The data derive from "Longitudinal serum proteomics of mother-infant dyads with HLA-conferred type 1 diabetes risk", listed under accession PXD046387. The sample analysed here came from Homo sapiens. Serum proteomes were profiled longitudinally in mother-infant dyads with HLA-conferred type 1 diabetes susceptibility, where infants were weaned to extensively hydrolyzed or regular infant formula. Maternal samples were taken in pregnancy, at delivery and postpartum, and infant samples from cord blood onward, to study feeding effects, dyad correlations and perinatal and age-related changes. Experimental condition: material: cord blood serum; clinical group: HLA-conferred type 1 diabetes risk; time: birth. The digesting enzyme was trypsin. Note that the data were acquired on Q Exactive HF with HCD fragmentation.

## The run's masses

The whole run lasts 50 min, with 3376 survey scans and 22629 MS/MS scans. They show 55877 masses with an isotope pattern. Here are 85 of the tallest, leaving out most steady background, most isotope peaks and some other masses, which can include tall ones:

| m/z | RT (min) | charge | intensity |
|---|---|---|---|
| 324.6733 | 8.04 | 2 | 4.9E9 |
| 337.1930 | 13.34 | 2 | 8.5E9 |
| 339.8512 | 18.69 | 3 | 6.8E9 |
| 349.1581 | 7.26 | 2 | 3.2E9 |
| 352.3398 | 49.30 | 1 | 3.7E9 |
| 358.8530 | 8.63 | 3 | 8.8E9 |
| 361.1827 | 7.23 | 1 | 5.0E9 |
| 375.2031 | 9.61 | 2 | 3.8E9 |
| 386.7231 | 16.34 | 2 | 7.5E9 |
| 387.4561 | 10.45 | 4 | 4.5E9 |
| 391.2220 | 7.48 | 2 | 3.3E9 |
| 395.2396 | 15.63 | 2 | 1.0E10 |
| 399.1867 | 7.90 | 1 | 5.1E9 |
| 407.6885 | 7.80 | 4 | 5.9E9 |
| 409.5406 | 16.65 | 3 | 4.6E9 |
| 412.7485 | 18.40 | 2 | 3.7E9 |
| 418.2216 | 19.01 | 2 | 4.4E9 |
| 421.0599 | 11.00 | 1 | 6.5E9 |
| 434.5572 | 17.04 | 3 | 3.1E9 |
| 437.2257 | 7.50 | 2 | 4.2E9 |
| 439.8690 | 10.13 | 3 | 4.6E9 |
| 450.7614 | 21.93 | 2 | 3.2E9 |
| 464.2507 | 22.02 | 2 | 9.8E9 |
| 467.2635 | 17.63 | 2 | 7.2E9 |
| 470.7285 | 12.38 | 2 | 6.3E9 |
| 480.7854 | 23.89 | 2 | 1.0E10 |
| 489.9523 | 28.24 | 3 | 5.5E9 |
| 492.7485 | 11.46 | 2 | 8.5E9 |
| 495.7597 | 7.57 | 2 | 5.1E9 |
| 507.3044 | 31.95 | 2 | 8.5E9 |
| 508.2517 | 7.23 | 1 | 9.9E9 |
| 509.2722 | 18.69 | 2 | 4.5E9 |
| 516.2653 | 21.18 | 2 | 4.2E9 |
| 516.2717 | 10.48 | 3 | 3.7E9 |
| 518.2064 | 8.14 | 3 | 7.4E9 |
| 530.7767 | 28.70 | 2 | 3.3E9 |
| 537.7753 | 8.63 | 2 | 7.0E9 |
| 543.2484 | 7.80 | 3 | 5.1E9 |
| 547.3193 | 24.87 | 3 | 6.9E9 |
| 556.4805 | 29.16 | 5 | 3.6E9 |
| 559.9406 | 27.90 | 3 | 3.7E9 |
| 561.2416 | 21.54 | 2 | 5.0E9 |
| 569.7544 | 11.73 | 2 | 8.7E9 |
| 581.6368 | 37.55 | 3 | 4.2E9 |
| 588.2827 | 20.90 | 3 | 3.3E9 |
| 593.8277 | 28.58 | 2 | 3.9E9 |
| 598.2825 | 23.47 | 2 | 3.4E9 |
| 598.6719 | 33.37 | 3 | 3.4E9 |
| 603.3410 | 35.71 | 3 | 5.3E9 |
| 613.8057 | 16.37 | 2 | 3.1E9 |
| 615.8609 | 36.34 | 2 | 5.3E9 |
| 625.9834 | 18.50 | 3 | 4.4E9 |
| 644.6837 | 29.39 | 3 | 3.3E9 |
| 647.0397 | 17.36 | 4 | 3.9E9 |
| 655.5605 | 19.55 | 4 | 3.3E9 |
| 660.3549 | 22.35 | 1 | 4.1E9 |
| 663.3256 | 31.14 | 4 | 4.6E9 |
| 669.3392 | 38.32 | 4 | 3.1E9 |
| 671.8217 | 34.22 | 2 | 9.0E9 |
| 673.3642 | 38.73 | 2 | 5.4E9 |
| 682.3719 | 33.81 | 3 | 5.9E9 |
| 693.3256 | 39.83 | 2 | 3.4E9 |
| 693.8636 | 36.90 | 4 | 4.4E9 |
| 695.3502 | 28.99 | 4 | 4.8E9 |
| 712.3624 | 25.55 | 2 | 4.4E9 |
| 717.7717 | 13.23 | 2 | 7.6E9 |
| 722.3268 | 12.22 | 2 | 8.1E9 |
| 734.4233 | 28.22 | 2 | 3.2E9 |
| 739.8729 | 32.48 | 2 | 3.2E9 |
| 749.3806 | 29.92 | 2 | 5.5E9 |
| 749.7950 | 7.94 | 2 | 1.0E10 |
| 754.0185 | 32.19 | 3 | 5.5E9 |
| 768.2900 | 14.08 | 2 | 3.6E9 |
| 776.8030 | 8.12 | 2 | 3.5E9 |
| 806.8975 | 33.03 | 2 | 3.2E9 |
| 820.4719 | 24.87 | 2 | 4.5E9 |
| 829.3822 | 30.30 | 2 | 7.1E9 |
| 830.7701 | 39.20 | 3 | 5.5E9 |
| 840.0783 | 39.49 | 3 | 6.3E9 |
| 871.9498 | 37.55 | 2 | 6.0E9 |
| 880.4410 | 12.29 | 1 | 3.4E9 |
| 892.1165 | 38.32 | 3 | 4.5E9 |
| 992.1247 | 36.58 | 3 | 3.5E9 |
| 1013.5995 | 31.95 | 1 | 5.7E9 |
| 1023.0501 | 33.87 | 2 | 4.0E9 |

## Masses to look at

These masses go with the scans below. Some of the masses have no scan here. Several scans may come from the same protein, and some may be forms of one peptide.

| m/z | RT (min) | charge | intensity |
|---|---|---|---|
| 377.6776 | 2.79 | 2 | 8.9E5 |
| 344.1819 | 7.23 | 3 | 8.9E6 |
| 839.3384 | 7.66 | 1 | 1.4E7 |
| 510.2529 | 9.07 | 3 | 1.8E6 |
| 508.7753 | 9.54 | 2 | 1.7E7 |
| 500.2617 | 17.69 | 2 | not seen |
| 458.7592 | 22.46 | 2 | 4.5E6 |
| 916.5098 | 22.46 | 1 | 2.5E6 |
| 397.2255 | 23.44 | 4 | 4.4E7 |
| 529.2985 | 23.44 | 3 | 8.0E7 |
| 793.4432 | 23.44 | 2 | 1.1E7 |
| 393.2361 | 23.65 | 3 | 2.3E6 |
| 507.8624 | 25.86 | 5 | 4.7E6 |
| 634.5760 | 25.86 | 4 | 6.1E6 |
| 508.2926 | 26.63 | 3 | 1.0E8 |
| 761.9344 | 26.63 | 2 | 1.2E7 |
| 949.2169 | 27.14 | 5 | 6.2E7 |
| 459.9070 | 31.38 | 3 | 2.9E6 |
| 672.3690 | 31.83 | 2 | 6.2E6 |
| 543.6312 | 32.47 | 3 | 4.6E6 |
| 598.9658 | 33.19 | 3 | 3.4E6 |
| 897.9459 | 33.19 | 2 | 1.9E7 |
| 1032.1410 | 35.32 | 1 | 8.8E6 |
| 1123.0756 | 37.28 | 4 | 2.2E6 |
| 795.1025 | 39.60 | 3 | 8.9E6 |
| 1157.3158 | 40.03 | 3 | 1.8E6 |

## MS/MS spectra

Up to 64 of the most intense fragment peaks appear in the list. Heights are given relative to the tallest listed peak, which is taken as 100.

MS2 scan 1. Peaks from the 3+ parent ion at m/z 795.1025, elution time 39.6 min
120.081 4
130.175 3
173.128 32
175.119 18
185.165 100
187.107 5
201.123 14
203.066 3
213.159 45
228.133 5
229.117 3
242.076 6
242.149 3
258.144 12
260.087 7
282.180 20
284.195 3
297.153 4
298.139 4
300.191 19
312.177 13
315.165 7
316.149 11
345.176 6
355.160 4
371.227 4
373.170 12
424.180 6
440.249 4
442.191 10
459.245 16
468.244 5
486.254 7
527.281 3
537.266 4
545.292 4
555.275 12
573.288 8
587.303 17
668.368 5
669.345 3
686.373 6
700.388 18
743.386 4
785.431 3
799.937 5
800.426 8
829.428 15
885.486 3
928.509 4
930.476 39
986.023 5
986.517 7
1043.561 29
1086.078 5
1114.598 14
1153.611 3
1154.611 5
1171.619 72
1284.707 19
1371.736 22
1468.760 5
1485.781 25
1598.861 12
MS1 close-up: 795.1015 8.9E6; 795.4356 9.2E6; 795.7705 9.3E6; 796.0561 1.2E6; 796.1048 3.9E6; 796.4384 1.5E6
Peak annotations:
| m/z | ion |
|---|---|
| 175.119 | y1 +R |
| 312.177 | y2 +H |
| 459.245 | y3 +F |
| 587.303 | y4 +Q |
| 700.388 | y5 +L |
| 829.428 | y6 +E |
| 930.476 | y7 +T |
| 1043.561 | y8 +L |
| 1114.598 | y9 +A |
| 1171.619 | y10 +G |
| 1284.707 | y11 +L |
| 1371.736 | y12 +S |
| 686.373 | y12^2+ |
| 1485.781 | y13 +N |
| 743.386 | y13^2+ |
| 1598.861 | y14 +L |
| 799.937 | y14^2+ |
| 928.509 | y17^2+ +SGL |
| 986.023 | y18^2+ +D |
| 1086.078 | y20^2+ +SL |
| 213.159 | b2 +LV |
| 300.191 | b3 +S |
| 785.431 | b8 |
| 1153.611 | y10-H2O |
| 1468.760 | y13-NH3 |
| 282.180 | b3-H2O |
| 185.165 | a2 |
| 173.128 | internal-SL-CO |
| 187.107 | internal-VS |
| 201.123 | internal-SL |
| 203.066 | internal-DS |
| 228.133 | internal-LN |
| 229.117 | internal-LD |
| 242.076 | internal-DSG-H2O |
| 242.149 | internal-LQ |
| 258.144 | internal-SGL |
| 260.087 | internal-DSG |
| 284.195 | internal-GLL |
| 297.153 | internal-LNS-H2O |
| 298.139 | internal-SLD-H2O |
| 315.165 | internal-LNS |
| 316.149 | internal-SLD |
| 371.227 | internal-SGLL |
| 373.170 | internal-LDSG |
| 120.081 | immonium F |
| 986.517 | y18^2+ isotope |
Candidate: LVSLDSGLLNSLGALTELQFHR
Confidence in the match: high
Protein: Platelet glycoprotein V (GP5, P40197)

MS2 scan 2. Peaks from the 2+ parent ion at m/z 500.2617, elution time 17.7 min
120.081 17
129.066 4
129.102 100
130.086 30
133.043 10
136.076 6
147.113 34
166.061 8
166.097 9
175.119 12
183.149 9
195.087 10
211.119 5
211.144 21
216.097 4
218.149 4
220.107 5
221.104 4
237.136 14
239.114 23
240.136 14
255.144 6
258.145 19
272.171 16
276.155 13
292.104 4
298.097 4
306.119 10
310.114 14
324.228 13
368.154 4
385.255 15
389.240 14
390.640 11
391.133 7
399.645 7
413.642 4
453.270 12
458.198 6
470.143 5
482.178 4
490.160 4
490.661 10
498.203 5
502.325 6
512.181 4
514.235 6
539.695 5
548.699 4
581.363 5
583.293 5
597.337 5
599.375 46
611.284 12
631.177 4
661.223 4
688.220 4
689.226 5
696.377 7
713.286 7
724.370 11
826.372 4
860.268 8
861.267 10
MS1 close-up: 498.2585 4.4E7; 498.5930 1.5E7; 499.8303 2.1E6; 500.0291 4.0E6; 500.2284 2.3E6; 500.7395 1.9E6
Peak annotations:
| m/z | ion |
|---|---|
| 147.113 | y1 +K |
| 276.155 | y2 +E |
| 389.240 | y3 +L |
| 611.284 | b5 |
| 724.370 | b6 +L |
| 129.102 | y1-H2O |
| 130.086 | y1-NH3 |
| 258.145 | y2-H2O |
| 583.293 | a5 |
| 696.377 | a6 |
Candidate: C[Pyro-carbamidomethyl]ELPKLEK
Confidence in the match: very low
Protein: Kinesin-1 heavy chain (KIF5B, P33176) (or a close relative), if the peptide is right

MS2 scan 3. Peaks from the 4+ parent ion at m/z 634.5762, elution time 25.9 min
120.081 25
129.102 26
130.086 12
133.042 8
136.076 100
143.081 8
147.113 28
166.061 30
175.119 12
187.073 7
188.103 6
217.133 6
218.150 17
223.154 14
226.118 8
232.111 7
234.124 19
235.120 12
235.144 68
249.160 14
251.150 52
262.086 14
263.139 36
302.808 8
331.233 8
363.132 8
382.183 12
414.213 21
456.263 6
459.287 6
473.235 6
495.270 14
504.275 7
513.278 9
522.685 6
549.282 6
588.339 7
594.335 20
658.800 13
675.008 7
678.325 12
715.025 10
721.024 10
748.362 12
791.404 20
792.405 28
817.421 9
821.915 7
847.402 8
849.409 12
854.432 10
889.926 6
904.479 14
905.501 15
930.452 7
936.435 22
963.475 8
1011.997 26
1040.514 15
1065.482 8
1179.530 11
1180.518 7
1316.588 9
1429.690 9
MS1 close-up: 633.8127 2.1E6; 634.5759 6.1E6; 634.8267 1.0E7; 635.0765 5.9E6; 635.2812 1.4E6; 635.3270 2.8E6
Peak annotations:
| m/z | ion |
|---|---|
| 147.113 | y1 +K |
| 218.150 | y2 +A |
| 331.233 | y3 +L |
| 459.287 | y4 +Q |
| 588.339 | y5 +E |
| 748.362 | y6 +C[Carbamidomethyl] |
| 849.409 | y7 +T |
| 936.435 | y8 +S |
| 1065.482 | y9 +E |
| 1179.530 | y10 +N |
| 1316.588 | y11 +H |
| 658.800 | y11^2+ |
| 1429.690 | y12 +I |
| 963.475 | y16^2+ |
| 1011.997 | y17^2+ +P |
| 675.008 | y17^3+ |
| 263.139 | b2 +VY |
| 513.278 | b4 +IH |
| 504.275 | b8^2+ |
| 129.102 | y1-H2O |
| 130.086 | y1-NH3 |
| 495.270 | b4-H2O |
| 791.404 | b13-H2O^2+ |
| 235.144 | a2 |
| 223.154 | internal-IH-CO |
| 235.120 | internal-HP |
| 251.150 | internal-IH |
| 262.086 | internal-TC[Carbamidomethyl] |
| 414.213 | internal-YIH |
| 594.335 | internal-PFHLV |
| 120.081 | immonium F |
| 133.042 | immonium C(cam) |
| 136.076 | immonium Y |
Candidate: VYIHPFHLVIHNESTC[Carbamidomethyl]EQLAK
Confidence in the match: high
Protein: Angiotensinogen (AGT, P01019)

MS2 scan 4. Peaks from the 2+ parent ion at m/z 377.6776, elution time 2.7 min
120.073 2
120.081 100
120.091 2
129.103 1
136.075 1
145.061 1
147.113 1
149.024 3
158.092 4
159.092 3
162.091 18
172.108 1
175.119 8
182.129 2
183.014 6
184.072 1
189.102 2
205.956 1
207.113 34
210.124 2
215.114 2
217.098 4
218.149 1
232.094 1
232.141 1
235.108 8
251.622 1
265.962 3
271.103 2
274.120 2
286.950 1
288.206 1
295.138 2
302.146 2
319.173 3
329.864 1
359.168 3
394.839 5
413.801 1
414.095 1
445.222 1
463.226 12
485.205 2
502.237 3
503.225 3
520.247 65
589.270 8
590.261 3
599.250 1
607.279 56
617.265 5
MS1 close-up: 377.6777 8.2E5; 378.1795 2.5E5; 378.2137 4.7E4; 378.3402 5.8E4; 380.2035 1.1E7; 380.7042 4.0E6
Peak annotations:
| m/z | ion |
|---|---|
| 175.119 | y1 +R |
| 319.173 | y3 +GS |
| 520.247 | y5 +NS |
| 607.279 | y6 +S |
| 235.108 | b2 +FS |
| 158.092 | y1-NH3 |
| 302.146 | y3-NH3 |
| 502.237 | y5-H2O |
| 503.225 | y5-NH3 |
| 251.622 | y5-H2O^2+ |
| 589.270 | y6-H2O |
| 295.138 | y6-H2O^2+ |
| 217.098 | b2-H2O |
| 207.113 | a2 |
| 145.061 | internal-SG |
| 232.094 | internal-SGS |
| 120.081 | immonium F |
Candidate: FSNSGSR
Confidence in the match: low
Protein: Phospholipase A2, membrane associated (PLA2G2A, P14555), if the peptide is right

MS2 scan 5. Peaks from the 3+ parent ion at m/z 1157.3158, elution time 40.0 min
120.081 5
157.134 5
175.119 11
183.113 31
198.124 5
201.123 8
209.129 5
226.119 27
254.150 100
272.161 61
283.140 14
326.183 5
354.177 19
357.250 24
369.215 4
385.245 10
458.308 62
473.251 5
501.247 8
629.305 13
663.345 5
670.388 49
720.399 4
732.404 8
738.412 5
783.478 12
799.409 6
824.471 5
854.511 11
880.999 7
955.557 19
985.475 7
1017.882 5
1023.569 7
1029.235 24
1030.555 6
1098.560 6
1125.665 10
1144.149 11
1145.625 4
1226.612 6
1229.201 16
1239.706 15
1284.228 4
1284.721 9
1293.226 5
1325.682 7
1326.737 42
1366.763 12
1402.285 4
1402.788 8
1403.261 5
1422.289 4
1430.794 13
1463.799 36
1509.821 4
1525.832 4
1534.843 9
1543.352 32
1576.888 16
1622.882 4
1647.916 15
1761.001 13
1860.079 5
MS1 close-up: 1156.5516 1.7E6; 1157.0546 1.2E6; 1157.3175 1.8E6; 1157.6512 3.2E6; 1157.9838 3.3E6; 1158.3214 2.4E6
Peak annotations:
| m/z | ion |
|---|---|
| 175.119 | y1 +R |
| 458.308 | y4 +GLL |
| 670.388 | y6 +PD |
| 783.478 | y7 +L |
| 854.511 | y8 +A |
| 955.557 | y9 +T |
| 1125.665 | y11 +GL |
| 1239.706 | y12 +N |
| 1326.737 | y13 +S |
| 1463.799 | y14 +H |
| 732.404 | y14^2+ |
| 1576.888 | y15 +L |
| 1647.916 | y16 +A |
| 824.471 | y16^2+ |
| 1761.001 | y17 +L |
| 880.999 | y17^2+ |
| 1860.079 | y18 +V |
| 1144.149 | y22^2+ |
| 1229.201 | y24^2+ +GL |
| 1293.226 | y25^2+ +Q |
| 1366.763 | y26^2+ +F |
| 1402.285 | y27^2+ +A |
| 1430.794 | y28^2+ +G |
| 1543.352 | y30^2+ +PQ |
| 201.123 | b2 +LS |
| 272.161 | b3 +A |
| 385.245 | b4 +L |
| 738.412 | b8 |
| 1284.228 | y25-H2O^2+ |
| 1284.721 | y25-NH3^2+ |
| 1422.289 | y28-NH3^2+ |
| 1534.843 | y30-NH3^2+ |
| 183.113 | b2-H2O |
| 254.150 | b3-H2O |
| 720.399 | b8-H2O |
| 357.250 | a4 |
| 198.124 | internal-PQ-CO |
| 226.119 | internal-PQ |
| 283.140 | internal-PQG |
| 354.177 | internal-PQGA |
| 369.215 | internal-SALP |
| 501.247 | internal-PQGAF |
| 629.305 | internal-PQGAFQ |
| 120.081 | immonium F |
| 1402.788 | y27^2+ isotope |
Candidate: LSALPQGAFQGLGELQVLALHSNGLTALPDGLLR
Confidence in the match: high
Protein: Platelet glycoprotein V (GP5, P40197)

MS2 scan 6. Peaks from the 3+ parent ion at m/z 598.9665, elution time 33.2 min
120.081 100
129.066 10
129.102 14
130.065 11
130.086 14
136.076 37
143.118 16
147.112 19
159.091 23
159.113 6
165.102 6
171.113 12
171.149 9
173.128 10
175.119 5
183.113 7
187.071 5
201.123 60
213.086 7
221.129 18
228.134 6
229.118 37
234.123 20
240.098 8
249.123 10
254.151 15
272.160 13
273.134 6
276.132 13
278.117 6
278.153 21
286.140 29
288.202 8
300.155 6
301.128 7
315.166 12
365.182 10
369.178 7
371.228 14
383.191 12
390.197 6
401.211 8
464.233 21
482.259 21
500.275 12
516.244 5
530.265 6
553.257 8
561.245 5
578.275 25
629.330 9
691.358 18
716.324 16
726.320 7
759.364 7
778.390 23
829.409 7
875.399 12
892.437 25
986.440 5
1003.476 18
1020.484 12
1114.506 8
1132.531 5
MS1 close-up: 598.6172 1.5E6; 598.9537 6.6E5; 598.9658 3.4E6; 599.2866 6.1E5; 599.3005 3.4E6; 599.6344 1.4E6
Peak annotations:
| m/z | ion |
|---|---|
| 147.112 | y1 +K |
| 278.153 | y2 +M |
| 464.233 | y3 +W |
| 578.275 | y4 +N |
| 691.358 | y5 +L |
| 778.390 | y6 +S |
| 892.437 | y7 +N |
| 1020.484 | y8 +Q |
| 229.118 | b2 +VE |
| 286.140 | b3 +G |
| 500.275 | b5 +LT |
| 129.102 | y1-H2O |
| 130.086 | y1-NH3 |
| 561.245 | y4-NH3 |
| 875.399 | y7-NH3 |
| 482.259 | b5-H2O |
| 629.330 | b6-H2O |
| 201.123 | a2 |
| 143.118 | internal-GL-CO |
| 171.113 | internal-GL |
| 187.071 | internal-EG |
| 221.129 | internal-TF-CO |
| 228.134 | internal-LN |
| 249.123 | internal-TF |
| 254.151 | internal-GLT-H2O |
| 272.160 | internal-GLT |
| 273.134 | internal-NW-CO |
| 276.132 | internal-FQ |
| 300.155 | internal-EGL |
| 301.128 | internal-NW |
| 315.166 | internal-NSL |
| 120.081 | immonium F |
| 159.091 | immonium W |
Candidate: VEGLTFQQNSLNWMK
Confidence in the match: high
Protein: Angiotensinogen (AGT, P01019)

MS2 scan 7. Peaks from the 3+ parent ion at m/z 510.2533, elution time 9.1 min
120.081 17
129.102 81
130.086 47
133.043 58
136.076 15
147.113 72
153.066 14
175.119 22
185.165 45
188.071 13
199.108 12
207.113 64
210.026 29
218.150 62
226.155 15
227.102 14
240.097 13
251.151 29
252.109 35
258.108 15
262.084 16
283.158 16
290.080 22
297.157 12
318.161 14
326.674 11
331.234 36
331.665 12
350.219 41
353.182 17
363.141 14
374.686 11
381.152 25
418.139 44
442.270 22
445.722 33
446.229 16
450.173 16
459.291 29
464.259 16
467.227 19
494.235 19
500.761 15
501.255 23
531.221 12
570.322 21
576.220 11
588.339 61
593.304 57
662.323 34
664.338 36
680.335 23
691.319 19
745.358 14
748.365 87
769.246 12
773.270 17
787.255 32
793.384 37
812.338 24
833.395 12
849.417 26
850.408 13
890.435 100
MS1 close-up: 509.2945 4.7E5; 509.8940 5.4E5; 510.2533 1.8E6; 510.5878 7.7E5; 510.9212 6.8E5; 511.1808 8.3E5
Compared with scan 3, the neutral mass is about 1006.54 Da lighter. Recurring here: scan 3's y1, y2, y3, y4, y5, y6 and y7.
Peak annotations:
| m/z | ion |
|---|---|
| 147.113 | y1 +K |
| 218.150 | y2 +A |
| 331.234 | y3 +L |
| 459.291 | y4 +Q |
| 588.339 | y5 +E |
| 748.365 | y6 +C[Carbamidomethyl] |
| 374.686 | y6^2+ |
| 849.417 | y7 +T |
| 350.219 | b3 +VIH |
| 464.259 | b4 +N |
| 593.304 | b5 +E |
| 297.157 | b5^2+ |
| 680.335 | b6 +S |
| 129.102 | y1-H2O |
| 130.086 | y1-NH3 |
| 442.270 | y4-NH3 |
| 570.322 | y5-H2O |
| 662.323 | b6-H2O |
| 331.665 | b6-H2O^2+ |
| 185.165 | a2 |
| 363.141 | internal-HNE-H2O |
| 381.152 | internal-HNE |
| 418.139 | internal-C[Carbamidomethyl]EQ |
| 494.235 | internal-IHNE |
| 531.221 | internal-C[Carbamidomethyl]EQL |
| 133.043 | immonium C(cam) |
Candidate: VIHNESTC[Carbamidomethyl]EQLAK
Confidence in the match: high
Protein: Angiotensinogen (AGT, P01019)

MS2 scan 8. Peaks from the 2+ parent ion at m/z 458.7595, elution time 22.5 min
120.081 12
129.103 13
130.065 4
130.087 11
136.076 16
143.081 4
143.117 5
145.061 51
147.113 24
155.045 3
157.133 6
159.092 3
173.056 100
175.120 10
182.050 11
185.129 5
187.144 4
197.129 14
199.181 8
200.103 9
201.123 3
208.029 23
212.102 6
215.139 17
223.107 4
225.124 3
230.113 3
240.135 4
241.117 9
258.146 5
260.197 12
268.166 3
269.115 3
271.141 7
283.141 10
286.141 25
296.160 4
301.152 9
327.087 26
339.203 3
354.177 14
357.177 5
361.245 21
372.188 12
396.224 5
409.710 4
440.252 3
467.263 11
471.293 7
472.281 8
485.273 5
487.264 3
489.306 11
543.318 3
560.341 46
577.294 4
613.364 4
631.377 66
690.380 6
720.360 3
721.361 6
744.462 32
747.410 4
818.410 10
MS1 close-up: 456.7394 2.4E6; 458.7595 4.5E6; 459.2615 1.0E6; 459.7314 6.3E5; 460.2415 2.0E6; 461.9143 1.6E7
Peak annotations:
| m/z | ion |
|---|---|
| 147.113 | y1 +K |
| 260.197 | y2 +I |
| 361.245 | y3 +T |
| 489.306 | y4 +Q |
| 560.341 | y5 +A |
| 631.377 | y6 +A |
| 744.462 | y7 +L |
| 173.056 | b1 +[Carbamyl]-E |
| 286.141 | b2 +L |
| 357.177 | b3 +A |
| 129.103 | y1-H2O |
| 130.087 | y1-NH3 |
| 471.293 | y4-H2O |
| 472.281 | y4-NH3 |
| 543.318 | y5-NH3 |
| 613.364 | y6-H2O |
| 145.061 | a1 |
| 258.146 | a2 |
| 143.081 | internal-AA |
| 157.133 | internal-LA-CO |
| 185.129 | internal-LA |
| 187.144 | internal-TI-CO |
| 197.129 | internal-TI-H2O |
| 200.103 | internal-AQ |
| 212.102 | internal-QT-H2O |
| 215.139 | internal-TI |
| 230.113 | internal-QT |
| 271.141 | internal-AAQ |
| 283.141 | internal-AQT-H2O |
| 301.152 | internal-AQT |
| 372.188 | internal-AAQT |
Candidate: [Carbamyl]-ELAAQTIK
Confidence in the match: fairly high
Protein: Inter-alpha-trypsin inhibitor heavy chain H1 (ITIH1, P19827)

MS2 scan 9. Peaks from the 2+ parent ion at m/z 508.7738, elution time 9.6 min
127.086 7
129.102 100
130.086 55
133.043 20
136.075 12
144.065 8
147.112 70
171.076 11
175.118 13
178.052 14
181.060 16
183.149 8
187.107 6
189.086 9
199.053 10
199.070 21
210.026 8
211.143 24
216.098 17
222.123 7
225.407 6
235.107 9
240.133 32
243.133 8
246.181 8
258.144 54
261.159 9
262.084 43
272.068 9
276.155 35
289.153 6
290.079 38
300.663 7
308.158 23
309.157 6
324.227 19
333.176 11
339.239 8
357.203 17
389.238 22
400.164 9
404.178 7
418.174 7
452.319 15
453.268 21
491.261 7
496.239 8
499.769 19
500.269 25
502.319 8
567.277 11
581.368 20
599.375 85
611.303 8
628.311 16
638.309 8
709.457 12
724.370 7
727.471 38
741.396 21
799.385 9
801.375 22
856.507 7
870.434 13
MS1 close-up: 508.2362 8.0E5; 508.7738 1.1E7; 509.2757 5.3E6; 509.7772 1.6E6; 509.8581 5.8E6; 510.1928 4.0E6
Peak annotations:
| m/z | ion |
|---|---|
| 147.112 | y1 +K |
| 276.155 | y2 +E |
| 389.238 | y3 +L |
| 727.471 | y6 +LPK |
| 856.507 | y7 +E |
| 290.079 | b2 +C[Carbamidomethyl]E |
| 628.311 | b5 +LPK |
| 741.396 | b6 +L |
| 870.434 | b7 +E |
| 129.102 | y1-H2O |
| 130.086 | y1-NH3 |
| 258.144 | y2-H2O |
| 709.457 | y6-H2O |
| 272.068 | b2-H2O |
| 724.370 | b6-NH3 |
| 133.043 | a1 |
| 262.084 | a2 |
| 499.769 | precursor-H2O^2+ |
| 183.149 | internal-LP-CO |
| 211.143 | internal-LP |
| 243.133 | internal-EL |
| 339.239 | internal-LPK |
| 452.319 | internal-LPKL |
Candidate: C[Carbamidomethyl]ELPKLEK
Confidence in the match: fairly high
Protein: Kinesin-1 heavy chain (KIF5B, P33176) (or a close relative)

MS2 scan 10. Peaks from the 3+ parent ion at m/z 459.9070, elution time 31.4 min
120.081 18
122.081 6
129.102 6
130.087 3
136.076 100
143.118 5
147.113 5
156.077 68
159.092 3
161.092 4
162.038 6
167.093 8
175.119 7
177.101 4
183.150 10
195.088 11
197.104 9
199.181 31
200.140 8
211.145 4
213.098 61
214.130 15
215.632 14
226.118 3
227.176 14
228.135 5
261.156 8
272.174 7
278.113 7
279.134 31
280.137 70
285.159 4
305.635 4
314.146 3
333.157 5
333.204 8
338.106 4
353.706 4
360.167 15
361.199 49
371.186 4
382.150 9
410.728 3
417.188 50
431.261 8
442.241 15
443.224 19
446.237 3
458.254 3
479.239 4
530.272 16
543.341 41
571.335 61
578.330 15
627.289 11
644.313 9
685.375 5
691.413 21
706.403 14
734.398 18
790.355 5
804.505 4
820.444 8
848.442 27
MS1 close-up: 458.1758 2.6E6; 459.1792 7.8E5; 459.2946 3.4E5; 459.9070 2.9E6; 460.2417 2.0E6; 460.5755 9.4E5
Peak annotations:
| m/z | ion |
|---|---|
| 156.077 | y1 +H |
| 213.098 | y2 +G |
| 360.167 | y3 +F |
| 417.188 | y4 +G |
| 530.272 | y5 +L |
| 644.313 | y6 +N |
| 214.130 | b2 +GR |
| 361.199 | b3 +F |
| 458.254 | b4 +P |
| 571.335 | b5 +L |
| 734.398 | b6 +Y |
| 848.442 | b7 +N |
| 195.088 | y2-H2O |
| 627.289 | y6-NH3 |
| 314.146 | y6-NH3^2+ |
| 790.355 | y7-NH3 |
| 197.104 | b2-NH3 |
| 333.204 | a3 |
| 543.341 | a5 |
| 706.403 | a6 |
| 820.444 | a7 |
| 183.150 | internal-PL-CO |
| 200.140 | internal-NL-CO |
| 211.145 | internal-PL |
| 228.135 | internal-NL |
| 278.113 | internal-YN |
| 120.081 | immonium F |
| 136.076 | immonium Y |
Candidate: GRFPLYNLGFGH
Confidence in the match: high
Protein: Inter-alpha-trypsin inhibitor heavy chain H1 (ITIH1, P19827)

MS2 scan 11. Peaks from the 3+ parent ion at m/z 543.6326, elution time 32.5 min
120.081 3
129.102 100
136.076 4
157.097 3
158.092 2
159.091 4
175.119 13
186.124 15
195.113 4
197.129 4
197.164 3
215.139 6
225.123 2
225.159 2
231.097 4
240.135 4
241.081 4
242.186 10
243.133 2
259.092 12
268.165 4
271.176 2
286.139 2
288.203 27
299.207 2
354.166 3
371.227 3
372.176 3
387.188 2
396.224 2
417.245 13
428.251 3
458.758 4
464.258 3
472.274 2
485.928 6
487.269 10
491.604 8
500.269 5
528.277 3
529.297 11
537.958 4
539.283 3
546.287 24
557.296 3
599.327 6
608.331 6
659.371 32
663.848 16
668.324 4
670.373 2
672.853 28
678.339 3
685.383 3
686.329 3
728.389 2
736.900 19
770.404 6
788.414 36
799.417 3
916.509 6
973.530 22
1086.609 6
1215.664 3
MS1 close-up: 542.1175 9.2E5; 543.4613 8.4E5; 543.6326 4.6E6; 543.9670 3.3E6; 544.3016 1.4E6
Peak annotations:
| m/z | ion |
|---|---|
| 175.119 | y1 +R |
| 288.203 | y2 +L |
| 417.245 | y3 +E |
| 546.287 | y4 +E |
| 659.371 | y5 +L |
| 788.414 | y6 +E |
| 916.509 | y7 +K |
| 458.758 | y7^2+ |
| 973.530 | y8 +G |
| 487.269 | y8^2+ |
| 1086.609 | y9 +I |
| 1215.664 | y10 +E |
| 608.331 | y10^2+ |
| 672.853 | y11^2+ +E |
| 736.900 | y12^2+ +K |
| 491.604 | y12^3+ |
| 157.097 | b1 +[Carbamyl]-L |
| 158.092 | y1-NH3 |
| 271.176 | y2-NH3 |
| 528.277 | y4-H2O |
| 770.404 | y6-H2O |
| 599.327 | y10-H2O^2+ |
| 663.848 | y11-H2O^2+ |
| 728.389 | y12-NH3^2+ |
| 268.165 | b2-NH3 |
| 396.224 | b3-H2O |
| 129.102 | a1 |
| 537.958 | precursor-NH3^3+ |
| 186.124 | internal-GK |
| 215.139 | internal-EI-CO |
| 225.123 | internal-EI-H2O |
| 231.097 | internal-EE-CO |
| 241.081 | internal-EE-H2O |
| 243.133 | internal-EI |
| 259.092 | internal-EE |
| 299.207 | internal-IGK |
| 354.166 | internal-EEI-H2O |
| 371.227 | internal-KEL |
| 372.176 | internal-EEI |
| 387.188 | internal-KEE |
| 428.251 | internal-EIGK |
| 500.269 | internal-KEEI |
Candidate: [Carbamyl]-LKEEIGKELEELR
Confidence in the match: fairly high
Protein: Apolipoprotein A-IV (APOA4, P06727)

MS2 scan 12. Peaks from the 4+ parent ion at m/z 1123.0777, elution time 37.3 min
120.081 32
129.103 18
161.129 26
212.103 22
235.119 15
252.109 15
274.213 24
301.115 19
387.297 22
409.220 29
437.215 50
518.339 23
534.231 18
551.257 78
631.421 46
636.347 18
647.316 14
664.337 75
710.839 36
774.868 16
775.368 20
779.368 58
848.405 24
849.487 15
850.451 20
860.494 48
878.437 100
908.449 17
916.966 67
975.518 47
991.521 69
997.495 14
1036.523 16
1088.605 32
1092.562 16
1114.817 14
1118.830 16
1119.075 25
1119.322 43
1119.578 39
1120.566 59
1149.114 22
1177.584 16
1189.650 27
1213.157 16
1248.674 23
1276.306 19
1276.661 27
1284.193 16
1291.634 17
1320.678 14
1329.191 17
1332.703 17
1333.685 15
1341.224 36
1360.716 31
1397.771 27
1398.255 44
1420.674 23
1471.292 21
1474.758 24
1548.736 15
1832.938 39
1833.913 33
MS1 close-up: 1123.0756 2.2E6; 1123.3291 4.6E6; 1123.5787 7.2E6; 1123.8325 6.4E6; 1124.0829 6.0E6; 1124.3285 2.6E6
Peak annotations: no assignments
Candidate: none found

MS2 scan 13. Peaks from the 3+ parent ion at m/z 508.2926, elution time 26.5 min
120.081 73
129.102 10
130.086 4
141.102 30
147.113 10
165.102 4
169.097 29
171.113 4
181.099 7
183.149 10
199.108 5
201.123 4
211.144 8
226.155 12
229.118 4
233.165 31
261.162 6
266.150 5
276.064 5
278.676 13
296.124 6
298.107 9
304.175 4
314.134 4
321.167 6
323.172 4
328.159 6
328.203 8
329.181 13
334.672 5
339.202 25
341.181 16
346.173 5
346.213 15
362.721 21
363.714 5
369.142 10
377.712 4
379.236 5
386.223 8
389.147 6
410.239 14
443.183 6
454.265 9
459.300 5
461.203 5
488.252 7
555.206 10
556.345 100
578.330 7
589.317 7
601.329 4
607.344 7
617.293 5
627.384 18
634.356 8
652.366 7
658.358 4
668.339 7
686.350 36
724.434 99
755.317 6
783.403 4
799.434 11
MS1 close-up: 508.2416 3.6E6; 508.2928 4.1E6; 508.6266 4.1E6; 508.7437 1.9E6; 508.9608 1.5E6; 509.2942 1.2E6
Peak annotations:
| m/z | ion |
|---|---|
| 147.113 | y1 +K |
| 556.345 | y5 |
| 278.676 | y5^2+ |
| 627.384 | y6 +A |
| 724.434 | y7 +P |
| 362.721 | y7^2+ |
| 226.155 | b2 +PK |
| 341.181 | b3 +D |
| 686.350 | b6 +PTF |
| 799.434 | b7 +I |
| 129.102 | y1-H2O |
| 130.086 | y1-NH3 |
| 201.123 | y2-NH3 |
| 329.181 | y3-NH3 |
| 323.172 | b3-H2O |
| 668.339 | b6-H2O |
| 334.672 | b6-H2O^2+ |
| 658.358 | a6 |
| 141.102 | internal-PA-CO |
| 169.097 | internal-PA |
| 171.113 | internal-PT-CO |
| 181.099 | internal-PT-H2O |
| 183.149 | internal-IP-CO |
| 199.108 | internal-PT |
| 211.144 | internal-IP |
| 266.150 | internal-PAP |
| 296.124 | internal-DPT-H2O |
| 314.134 | internal-DPT |
| 339.202 | internal-PIQ |
| 346.173 | internal-PTF |
| 379.236 | internal-IPAP |
| 410.239 | internal-APIQ |
| 461.203 | internal-DPTF |
| 578.330 | internal-PAPIQA |
| 120.081 | immonium F |
Candidate: PKDPTFIPAPIQAK
Confidence in the match: high
Protein: Angiotensinogen (AGT, P01019)

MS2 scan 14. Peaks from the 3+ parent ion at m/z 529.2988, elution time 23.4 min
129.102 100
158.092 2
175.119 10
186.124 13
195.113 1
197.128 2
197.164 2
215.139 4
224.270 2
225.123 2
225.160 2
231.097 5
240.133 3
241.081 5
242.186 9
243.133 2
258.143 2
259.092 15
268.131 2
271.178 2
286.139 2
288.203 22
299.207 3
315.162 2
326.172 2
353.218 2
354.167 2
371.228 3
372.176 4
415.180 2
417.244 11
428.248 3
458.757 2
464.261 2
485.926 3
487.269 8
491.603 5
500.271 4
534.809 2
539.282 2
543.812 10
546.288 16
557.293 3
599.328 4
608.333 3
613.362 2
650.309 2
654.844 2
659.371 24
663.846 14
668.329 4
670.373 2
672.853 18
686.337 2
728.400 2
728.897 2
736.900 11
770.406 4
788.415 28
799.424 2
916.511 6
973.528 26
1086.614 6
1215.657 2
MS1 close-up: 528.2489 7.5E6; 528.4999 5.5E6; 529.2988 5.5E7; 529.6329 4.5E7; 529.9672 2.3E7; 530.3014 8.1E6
Compared with scan 11, this peptide measures about 43.00 Da lighter. Shared peaks include scan 11's y8, y8^2+, y9, y10, y10^2+, y11^2+, y12^2+ and y12^3+.
Peak annotations:
| m/z | ion |
|---|---|
| 175.119 | y1 +R |
| 288.203 | y2 +L |
| 417.244 | y3 +E |
| 546.288 | y4 +E |
| 659.371 | y5 +L |
| 788.415 | y6 +E |
| 916.511 | y7 +K |
| 458.757 | y7^2+ |
| 973.528 | y8 +G |
| 487.269 | y8^2+ |
| 1086.614 | y9 +I |
| 543.812 | y9^2+ |
| 1215.657 | y10 +E |
| 608.333 | y10^2+ |
| 672.853 | y11^2+ +E |
| 736.900 | y12^2+ +K |
| 491.603 | y12^3+ |
| 242.186 | b2 +LK |
| 371.228 | b3 +E |
| 500.271 | b4 +E |
| 670.373 | b6 +IG |
| 464.261 | b8^2+ +KE |
| 158.092 | y1-NH3 |
| 271.178 | y2-NH3 |
| 770.406 | y6-H2O |
| 534.809 | y9-H2O^2+ |
| 599.328 | y10-H2O^2+ |
| 663.846 | y11-H2O^2+ |
| 225.160 | b2-NH3 |
| 353.218 | b3-H2O |
| 186.124 | internal-GK |
| 215.139 | internal-EI-CO |
| 225.123 | internal-EI-H2O |
| 231.097 | internal-EE-CO |
| 240.133 | internal-KE-H2O |
| 241.081 | internal-EE-H2O |
| 243.133 | internal-EI |
| 258.143 | internal-KE |
| 259.092 | internal-EE |
| 299.207 | internal-IGK |
| 354.167 | internal-EEI-H2O |
| 372.176 | internal-EEI |
| 428.248 | internal-EIGK |
Candidate: LKEEIGKELEELR
Confidence in the match: high
Protein: Apolipoprotein A-IV (APOA4, P06727)

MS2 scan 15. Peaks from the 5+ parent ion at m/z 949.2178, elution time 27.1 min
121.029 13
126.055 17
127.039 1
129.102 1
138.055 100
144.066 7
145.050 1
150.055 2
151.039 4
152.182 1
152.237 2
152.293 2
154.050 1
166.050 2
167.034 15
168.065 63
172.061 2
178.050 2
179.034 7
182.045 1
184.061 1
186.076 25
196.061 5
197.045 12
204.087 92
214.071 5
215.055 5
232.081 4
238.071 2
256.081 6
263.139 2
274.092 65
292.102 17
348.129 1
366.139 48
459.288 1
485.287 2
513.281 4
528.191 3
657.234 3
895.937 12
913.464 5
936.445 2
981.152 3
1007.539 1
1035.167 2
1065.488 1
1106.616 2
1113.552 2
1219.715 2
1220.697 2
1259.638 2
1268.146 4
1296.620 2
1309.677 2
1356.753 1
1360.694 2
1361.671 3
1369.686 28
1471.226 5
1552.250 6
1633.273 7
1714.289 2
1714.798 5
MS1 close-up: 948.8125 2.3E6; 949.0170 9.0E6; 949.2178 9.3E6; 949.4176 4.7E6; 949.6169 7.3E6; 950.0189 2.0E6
Peak annotations:
| m/z | ion |
|---|---|
| 459.288 | y4 |
| 936.445 | y8 |
| 1065.488 | y9 +E |
| 263.139 | b2 +VY |
| 513.281 | b4 +IH |
| 1007.539 | b8 |
| 1106.616 | b9 +V |
| 1356.753 | b11 +IH |
| 129.102 | y1-H2O |
| 485.287 | a4 |
| 138.055 | HexNAc fragment oxonium |
| 144.066 | HexNAc fragment oxonium |
| 168.065 | HexNAc-2H2O oxonium |
| 186.076 | HexNAc-H2O oxonium |
| 204.087 | HexNAc oxonium |
| 274.092 | NeuAc-H2O oxonium |
| 292.102 | NeuAc oxonium |
| 366.139 | HexHexNAc oxonium |
| 528.191 | Hex2HexNAc oxonium |
| 657.234 | HexHexNAcNeuAc oxonium |
| 913.464 | Y1^3+ |
| 981.152 | Y2^3+ |
| 1035.167 | Y3^3+ |
| 1268.146 | Y0^2+ |
| 1369.686 | Y1^2+ |
| 1471.226 | Y2^2+ |
| 1552.250 | Y3^2+ |
| 1633.273 | Y4^2+ |
| 1714.289 | Y5^2+ |
| 1714.798 | Y5^2+ isotope |
Candidate: VYIHPFHLVIHN[Glycan:HexNAc4Hex5NeuAc2]ESTC[Carbamidomethyl]EQLAK via the M+2 peak
Confidence in the match: fairly high
Protein: Angiotensinogen (AGT, P01019)

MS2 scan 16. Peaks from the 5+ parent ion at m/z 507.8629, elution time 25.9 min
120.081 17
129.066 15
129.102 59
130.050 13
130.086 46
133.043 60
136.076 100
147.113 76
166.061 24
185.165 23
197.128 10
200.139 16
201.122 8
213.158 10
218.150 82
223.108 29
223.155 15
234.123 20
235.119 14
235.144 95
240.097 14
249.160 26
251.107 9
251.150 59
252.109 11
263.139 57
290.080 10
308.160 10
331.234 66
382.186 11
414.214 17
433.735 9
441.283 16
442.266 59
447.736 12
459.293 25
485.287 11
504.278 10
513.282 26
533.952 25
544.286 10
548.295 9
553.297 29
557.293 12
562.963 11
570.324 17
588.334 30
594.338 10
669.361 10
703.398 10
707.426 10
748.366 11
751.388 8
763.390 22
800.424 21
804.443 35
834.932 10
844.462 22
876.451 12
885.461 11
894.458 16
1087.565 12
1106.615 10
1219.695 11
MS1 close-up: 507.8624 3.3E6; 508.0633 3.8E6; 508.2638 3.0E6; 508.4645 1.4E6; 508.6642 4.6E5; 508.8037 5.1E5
The same neutral mass as scan 3, at another charge and at about the same time. The peaks in common include that scan's b4, b8^2+, y1, y2, y3, y4, y5 and y6.
Peak annotations:
| m/z | ion |
|---|---|
| 147.113 | y1 +K |
| 218.150 | y2 +A |
| 331.234 | y3 +L |
| 459.293 | y4 +Q |
| 588.334 | y5 +E |
| 748.366 | y6 +C[Carbamidomethyl] |
| 263.139 | b2 +VY |
| 513.282 | b4 +IH |
| 894.458 | b7 +PFH |
| 447.736 | b7^2+ |
| 504.278 | b8^2+ +L |
| 1106.615 | b9 +V |
| 1219.695 | b10 +I |
| 800.424 | b13^2+ +HNE |
| 533.952 | b13^3+ |
| 562.963 | b14^3+ +S |
| 129.102 | y1-H2O |
| 130.086 | y1-NH3 |
| 200.139 | y2-H2O |
| 201.122 | y2-NH3 |
| 441.283 | y4-H2O |
| 442.266 | y4-NH3 |
| 570.324 | y5-H2O |
| 876.451 | b7-H2O |
| 834.932 | b14-H2O^2+ |
| 885.461 | b15-H2O^2+ |
| 235.144 | a2 |
| 485.287 | a4 |
| 185.165 | internal-LV-CO |
| 213.158 | internal-LV |
| 223.155 | internal-IH-CO |
| 235.119 | internal-HP |
| 251.150 | internal-IH |
| 252.109 | internal-HN |
| 290.080 | internal-C[Carbamidomethyl]E |
| 382.186 | internal-HPF |
| 414.214 | internal-YIH |
| 594.338 | internal-PFHLV |
| 707.426 | internal-PFHLVI |
| 120.081 | immonium F |
| 133.043 | immonium C(cam) |
| 136.076 | immonium Y |
Candidate: VYIHPFHLVIHNESTC[Carbamidomethyl]EQLAK
Confidence in the match: high
Protein: Angiotensinogen (AGT, P01019)

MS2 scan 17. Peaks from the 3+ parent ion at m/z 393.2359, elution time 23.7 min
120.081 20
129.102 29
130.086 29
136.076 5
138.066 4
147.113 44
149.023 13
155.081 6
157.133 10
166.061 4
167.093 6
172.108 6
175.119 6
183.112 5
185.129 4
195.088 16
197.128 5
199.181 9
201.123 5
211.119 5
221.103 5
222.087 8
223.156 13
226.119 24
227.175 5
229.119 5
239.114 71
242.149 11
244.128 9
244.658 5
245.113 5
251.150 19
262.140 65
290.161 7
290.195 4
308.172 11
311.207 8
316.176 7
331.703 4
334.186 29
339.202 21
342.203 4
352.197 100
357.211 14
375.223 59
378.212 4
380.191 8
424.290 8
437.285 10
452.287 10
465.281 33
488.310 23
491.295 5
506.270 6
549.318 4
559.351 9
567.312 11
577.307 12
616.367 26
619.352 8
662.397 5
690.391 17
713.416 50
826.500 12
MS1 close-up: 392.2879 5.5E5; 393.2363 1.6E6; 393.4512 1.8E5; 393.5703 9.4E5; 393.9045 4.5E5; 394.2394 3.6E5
Peak annotations:
| m/z | ion |
|---|---|
| 147.113 | y1 +K |
| 262.140 | y2 +D |
| 375.223 | y3 +L |
| 488.310 | y4 +L |
| 244.658 | y4^2+ |
| 559.351 | y5 +A |
| 616.367 | y6 +G |
| 713.416 | y7 +P |
| 357.211 | y7^2+ |
| 826.500 | y8 +L |
| 352.197 | b3 +ITH |
| 465.281 | b4 +L |
| 619.352 | b6 +PG |
| 690.391 | b7 +A |
| 129.102 | y1-H2O |
| 130.086 | y1-NH3 |
| 244.128 | y2-H2O |
| 245.113 | y2-NH3 |
| 197.128 | b2-H2O |
| 334.186 | b3-H2O |
| 437.285 | a4 |
| 662.397 | a7 |
| 155.081 | internal-PG |
| 157.133 | internal-AL-CO |
| 185.129 | internal-AL |
| 199.181 | internal-LL-CO |
| 201.123 | internal-LD-CO |
| 211.119 | internal-TH-CO |
| 221.103 | internal-TH-H2O |
| 223.156 | internal-HL-CO |
| 226.119 | internal-PGA |
| 227.175 | internal-LL |
| 229.119 | internal-LD |
| 239.114 | internal-TH |
| 242.149 | internal-GAL |
| 251.150 | internal-HL |
| 339.202 | internal-LPGA |
| 342.203 | internal-LLD |
| 452.287 | internal-PGALL |
| 567.312 | internal-PGALLD |
Candidate: ITHLPGALLDK
Confidence in the match: high
Protein: Platelet glycoprotein V (GP5, P40197)

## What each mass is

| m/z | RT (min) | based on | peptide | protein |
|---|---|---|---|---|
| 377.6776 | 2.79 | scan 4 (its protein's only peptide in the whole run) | FSNSGSR (only a guess) | PLA2G2A, if the peptide is right (rests on one peptide) |
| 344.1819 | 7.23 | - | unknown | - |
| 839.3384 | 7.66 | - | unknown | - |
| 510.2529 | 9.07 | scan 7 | VIHNESTC[Carbamidomethyl]EQLAK | AGT |
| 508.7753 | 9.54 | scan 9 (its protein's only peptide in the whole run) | C[Carbamidomethyl]ELPKLEK | KIF5B (or a close relative) (rests on one peptide) |
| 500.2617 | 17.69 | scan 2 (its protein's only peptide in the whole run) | C[Pyro-carbamidomethyl]ELPKLEK (only a guess) | KIF5B (or a close relative), if the peptide is right (rests on one peptide) |
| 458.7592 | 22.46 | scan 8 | [Carbamyl]-ELAAQTIK | ITIH1 |
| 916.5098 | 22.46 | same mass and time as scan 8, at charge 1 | [Carbamyl]-ELAAQTIK | ITIH1 |
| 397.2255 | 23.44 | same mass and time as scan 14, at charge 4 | LKEEIGKELEELR | APOA4 |
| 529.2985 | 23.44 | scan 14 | LKEEIGKELEELR | APOA4 |
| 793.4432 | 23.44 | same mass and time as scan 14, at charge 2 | LKEEIGKELEELR | APOA4 |
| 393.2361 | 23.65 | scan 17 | ITHLPGALLDK | GP5 |
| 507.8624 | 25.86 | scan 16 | VYIHPFHLVIHNESTC[Carbamidomethyl]EQLAK | AGT |
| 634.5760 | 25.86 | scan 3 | VYIHPFHLVIHNESTC[Carbamidomethyl]EQLAK | AGT |
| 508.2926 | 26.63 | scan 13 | PKDPTFIPAPIQAK | AGT |
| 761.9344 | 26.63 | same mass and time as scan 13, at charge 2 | PKDPTFIPAPIQAK | AGT |
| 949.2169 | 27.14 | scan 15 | VYIHPFHLVIHN[Glycan:HexNAc4Hex5NeuAc2]ESTC[Carbamidomethyl]EQLAK via the M+2 peak | AGT |
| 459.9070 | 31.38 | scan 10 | GRFPLYNLGFGH | ITIH1 |
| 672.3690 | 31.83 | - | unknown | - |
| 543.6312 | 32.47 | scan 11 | [Carbamyl]-LKEEIGKELEELR | APOA4 |
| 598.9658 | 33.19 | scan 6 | VEGLTFQQNSLNWMK | AGT |
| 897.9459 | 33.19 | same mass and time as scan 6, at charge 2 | VEGLTFQQNSLNWMK | AGT |
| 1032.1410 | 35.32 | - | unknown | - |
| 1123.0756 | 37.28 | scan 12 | unknown | - |
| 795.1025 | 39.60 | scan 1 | LVSLDSGLLNSLGALTELQFHR | GP5 |
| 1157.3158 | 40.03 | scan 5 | LSALPQGAFQGLGELQVLALHSNGLTALPDGLLR | GP5 |

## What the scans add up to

- Scans 1, 5 and 17: 3 peptides of Platelet glycoprotein V (GP5, P40197). These scans cover residues 110-120, 206-227 and 327-360 of its 560 residues.
- Scans 3, 6, 7, 13, 15 and 16: 4 peptides of Angiotensinogen (AGT, P01019). These scans cover residues 27-47, 53-66 and 347-361 of its 476 residues.
- Scans 8 and 10: 2 peptides of Inter-alpha-trypsin inhibitor heavy chain H1 (ITIH1, P19827). These scans cover residues 215-222 and 426-437 of its 911 residues.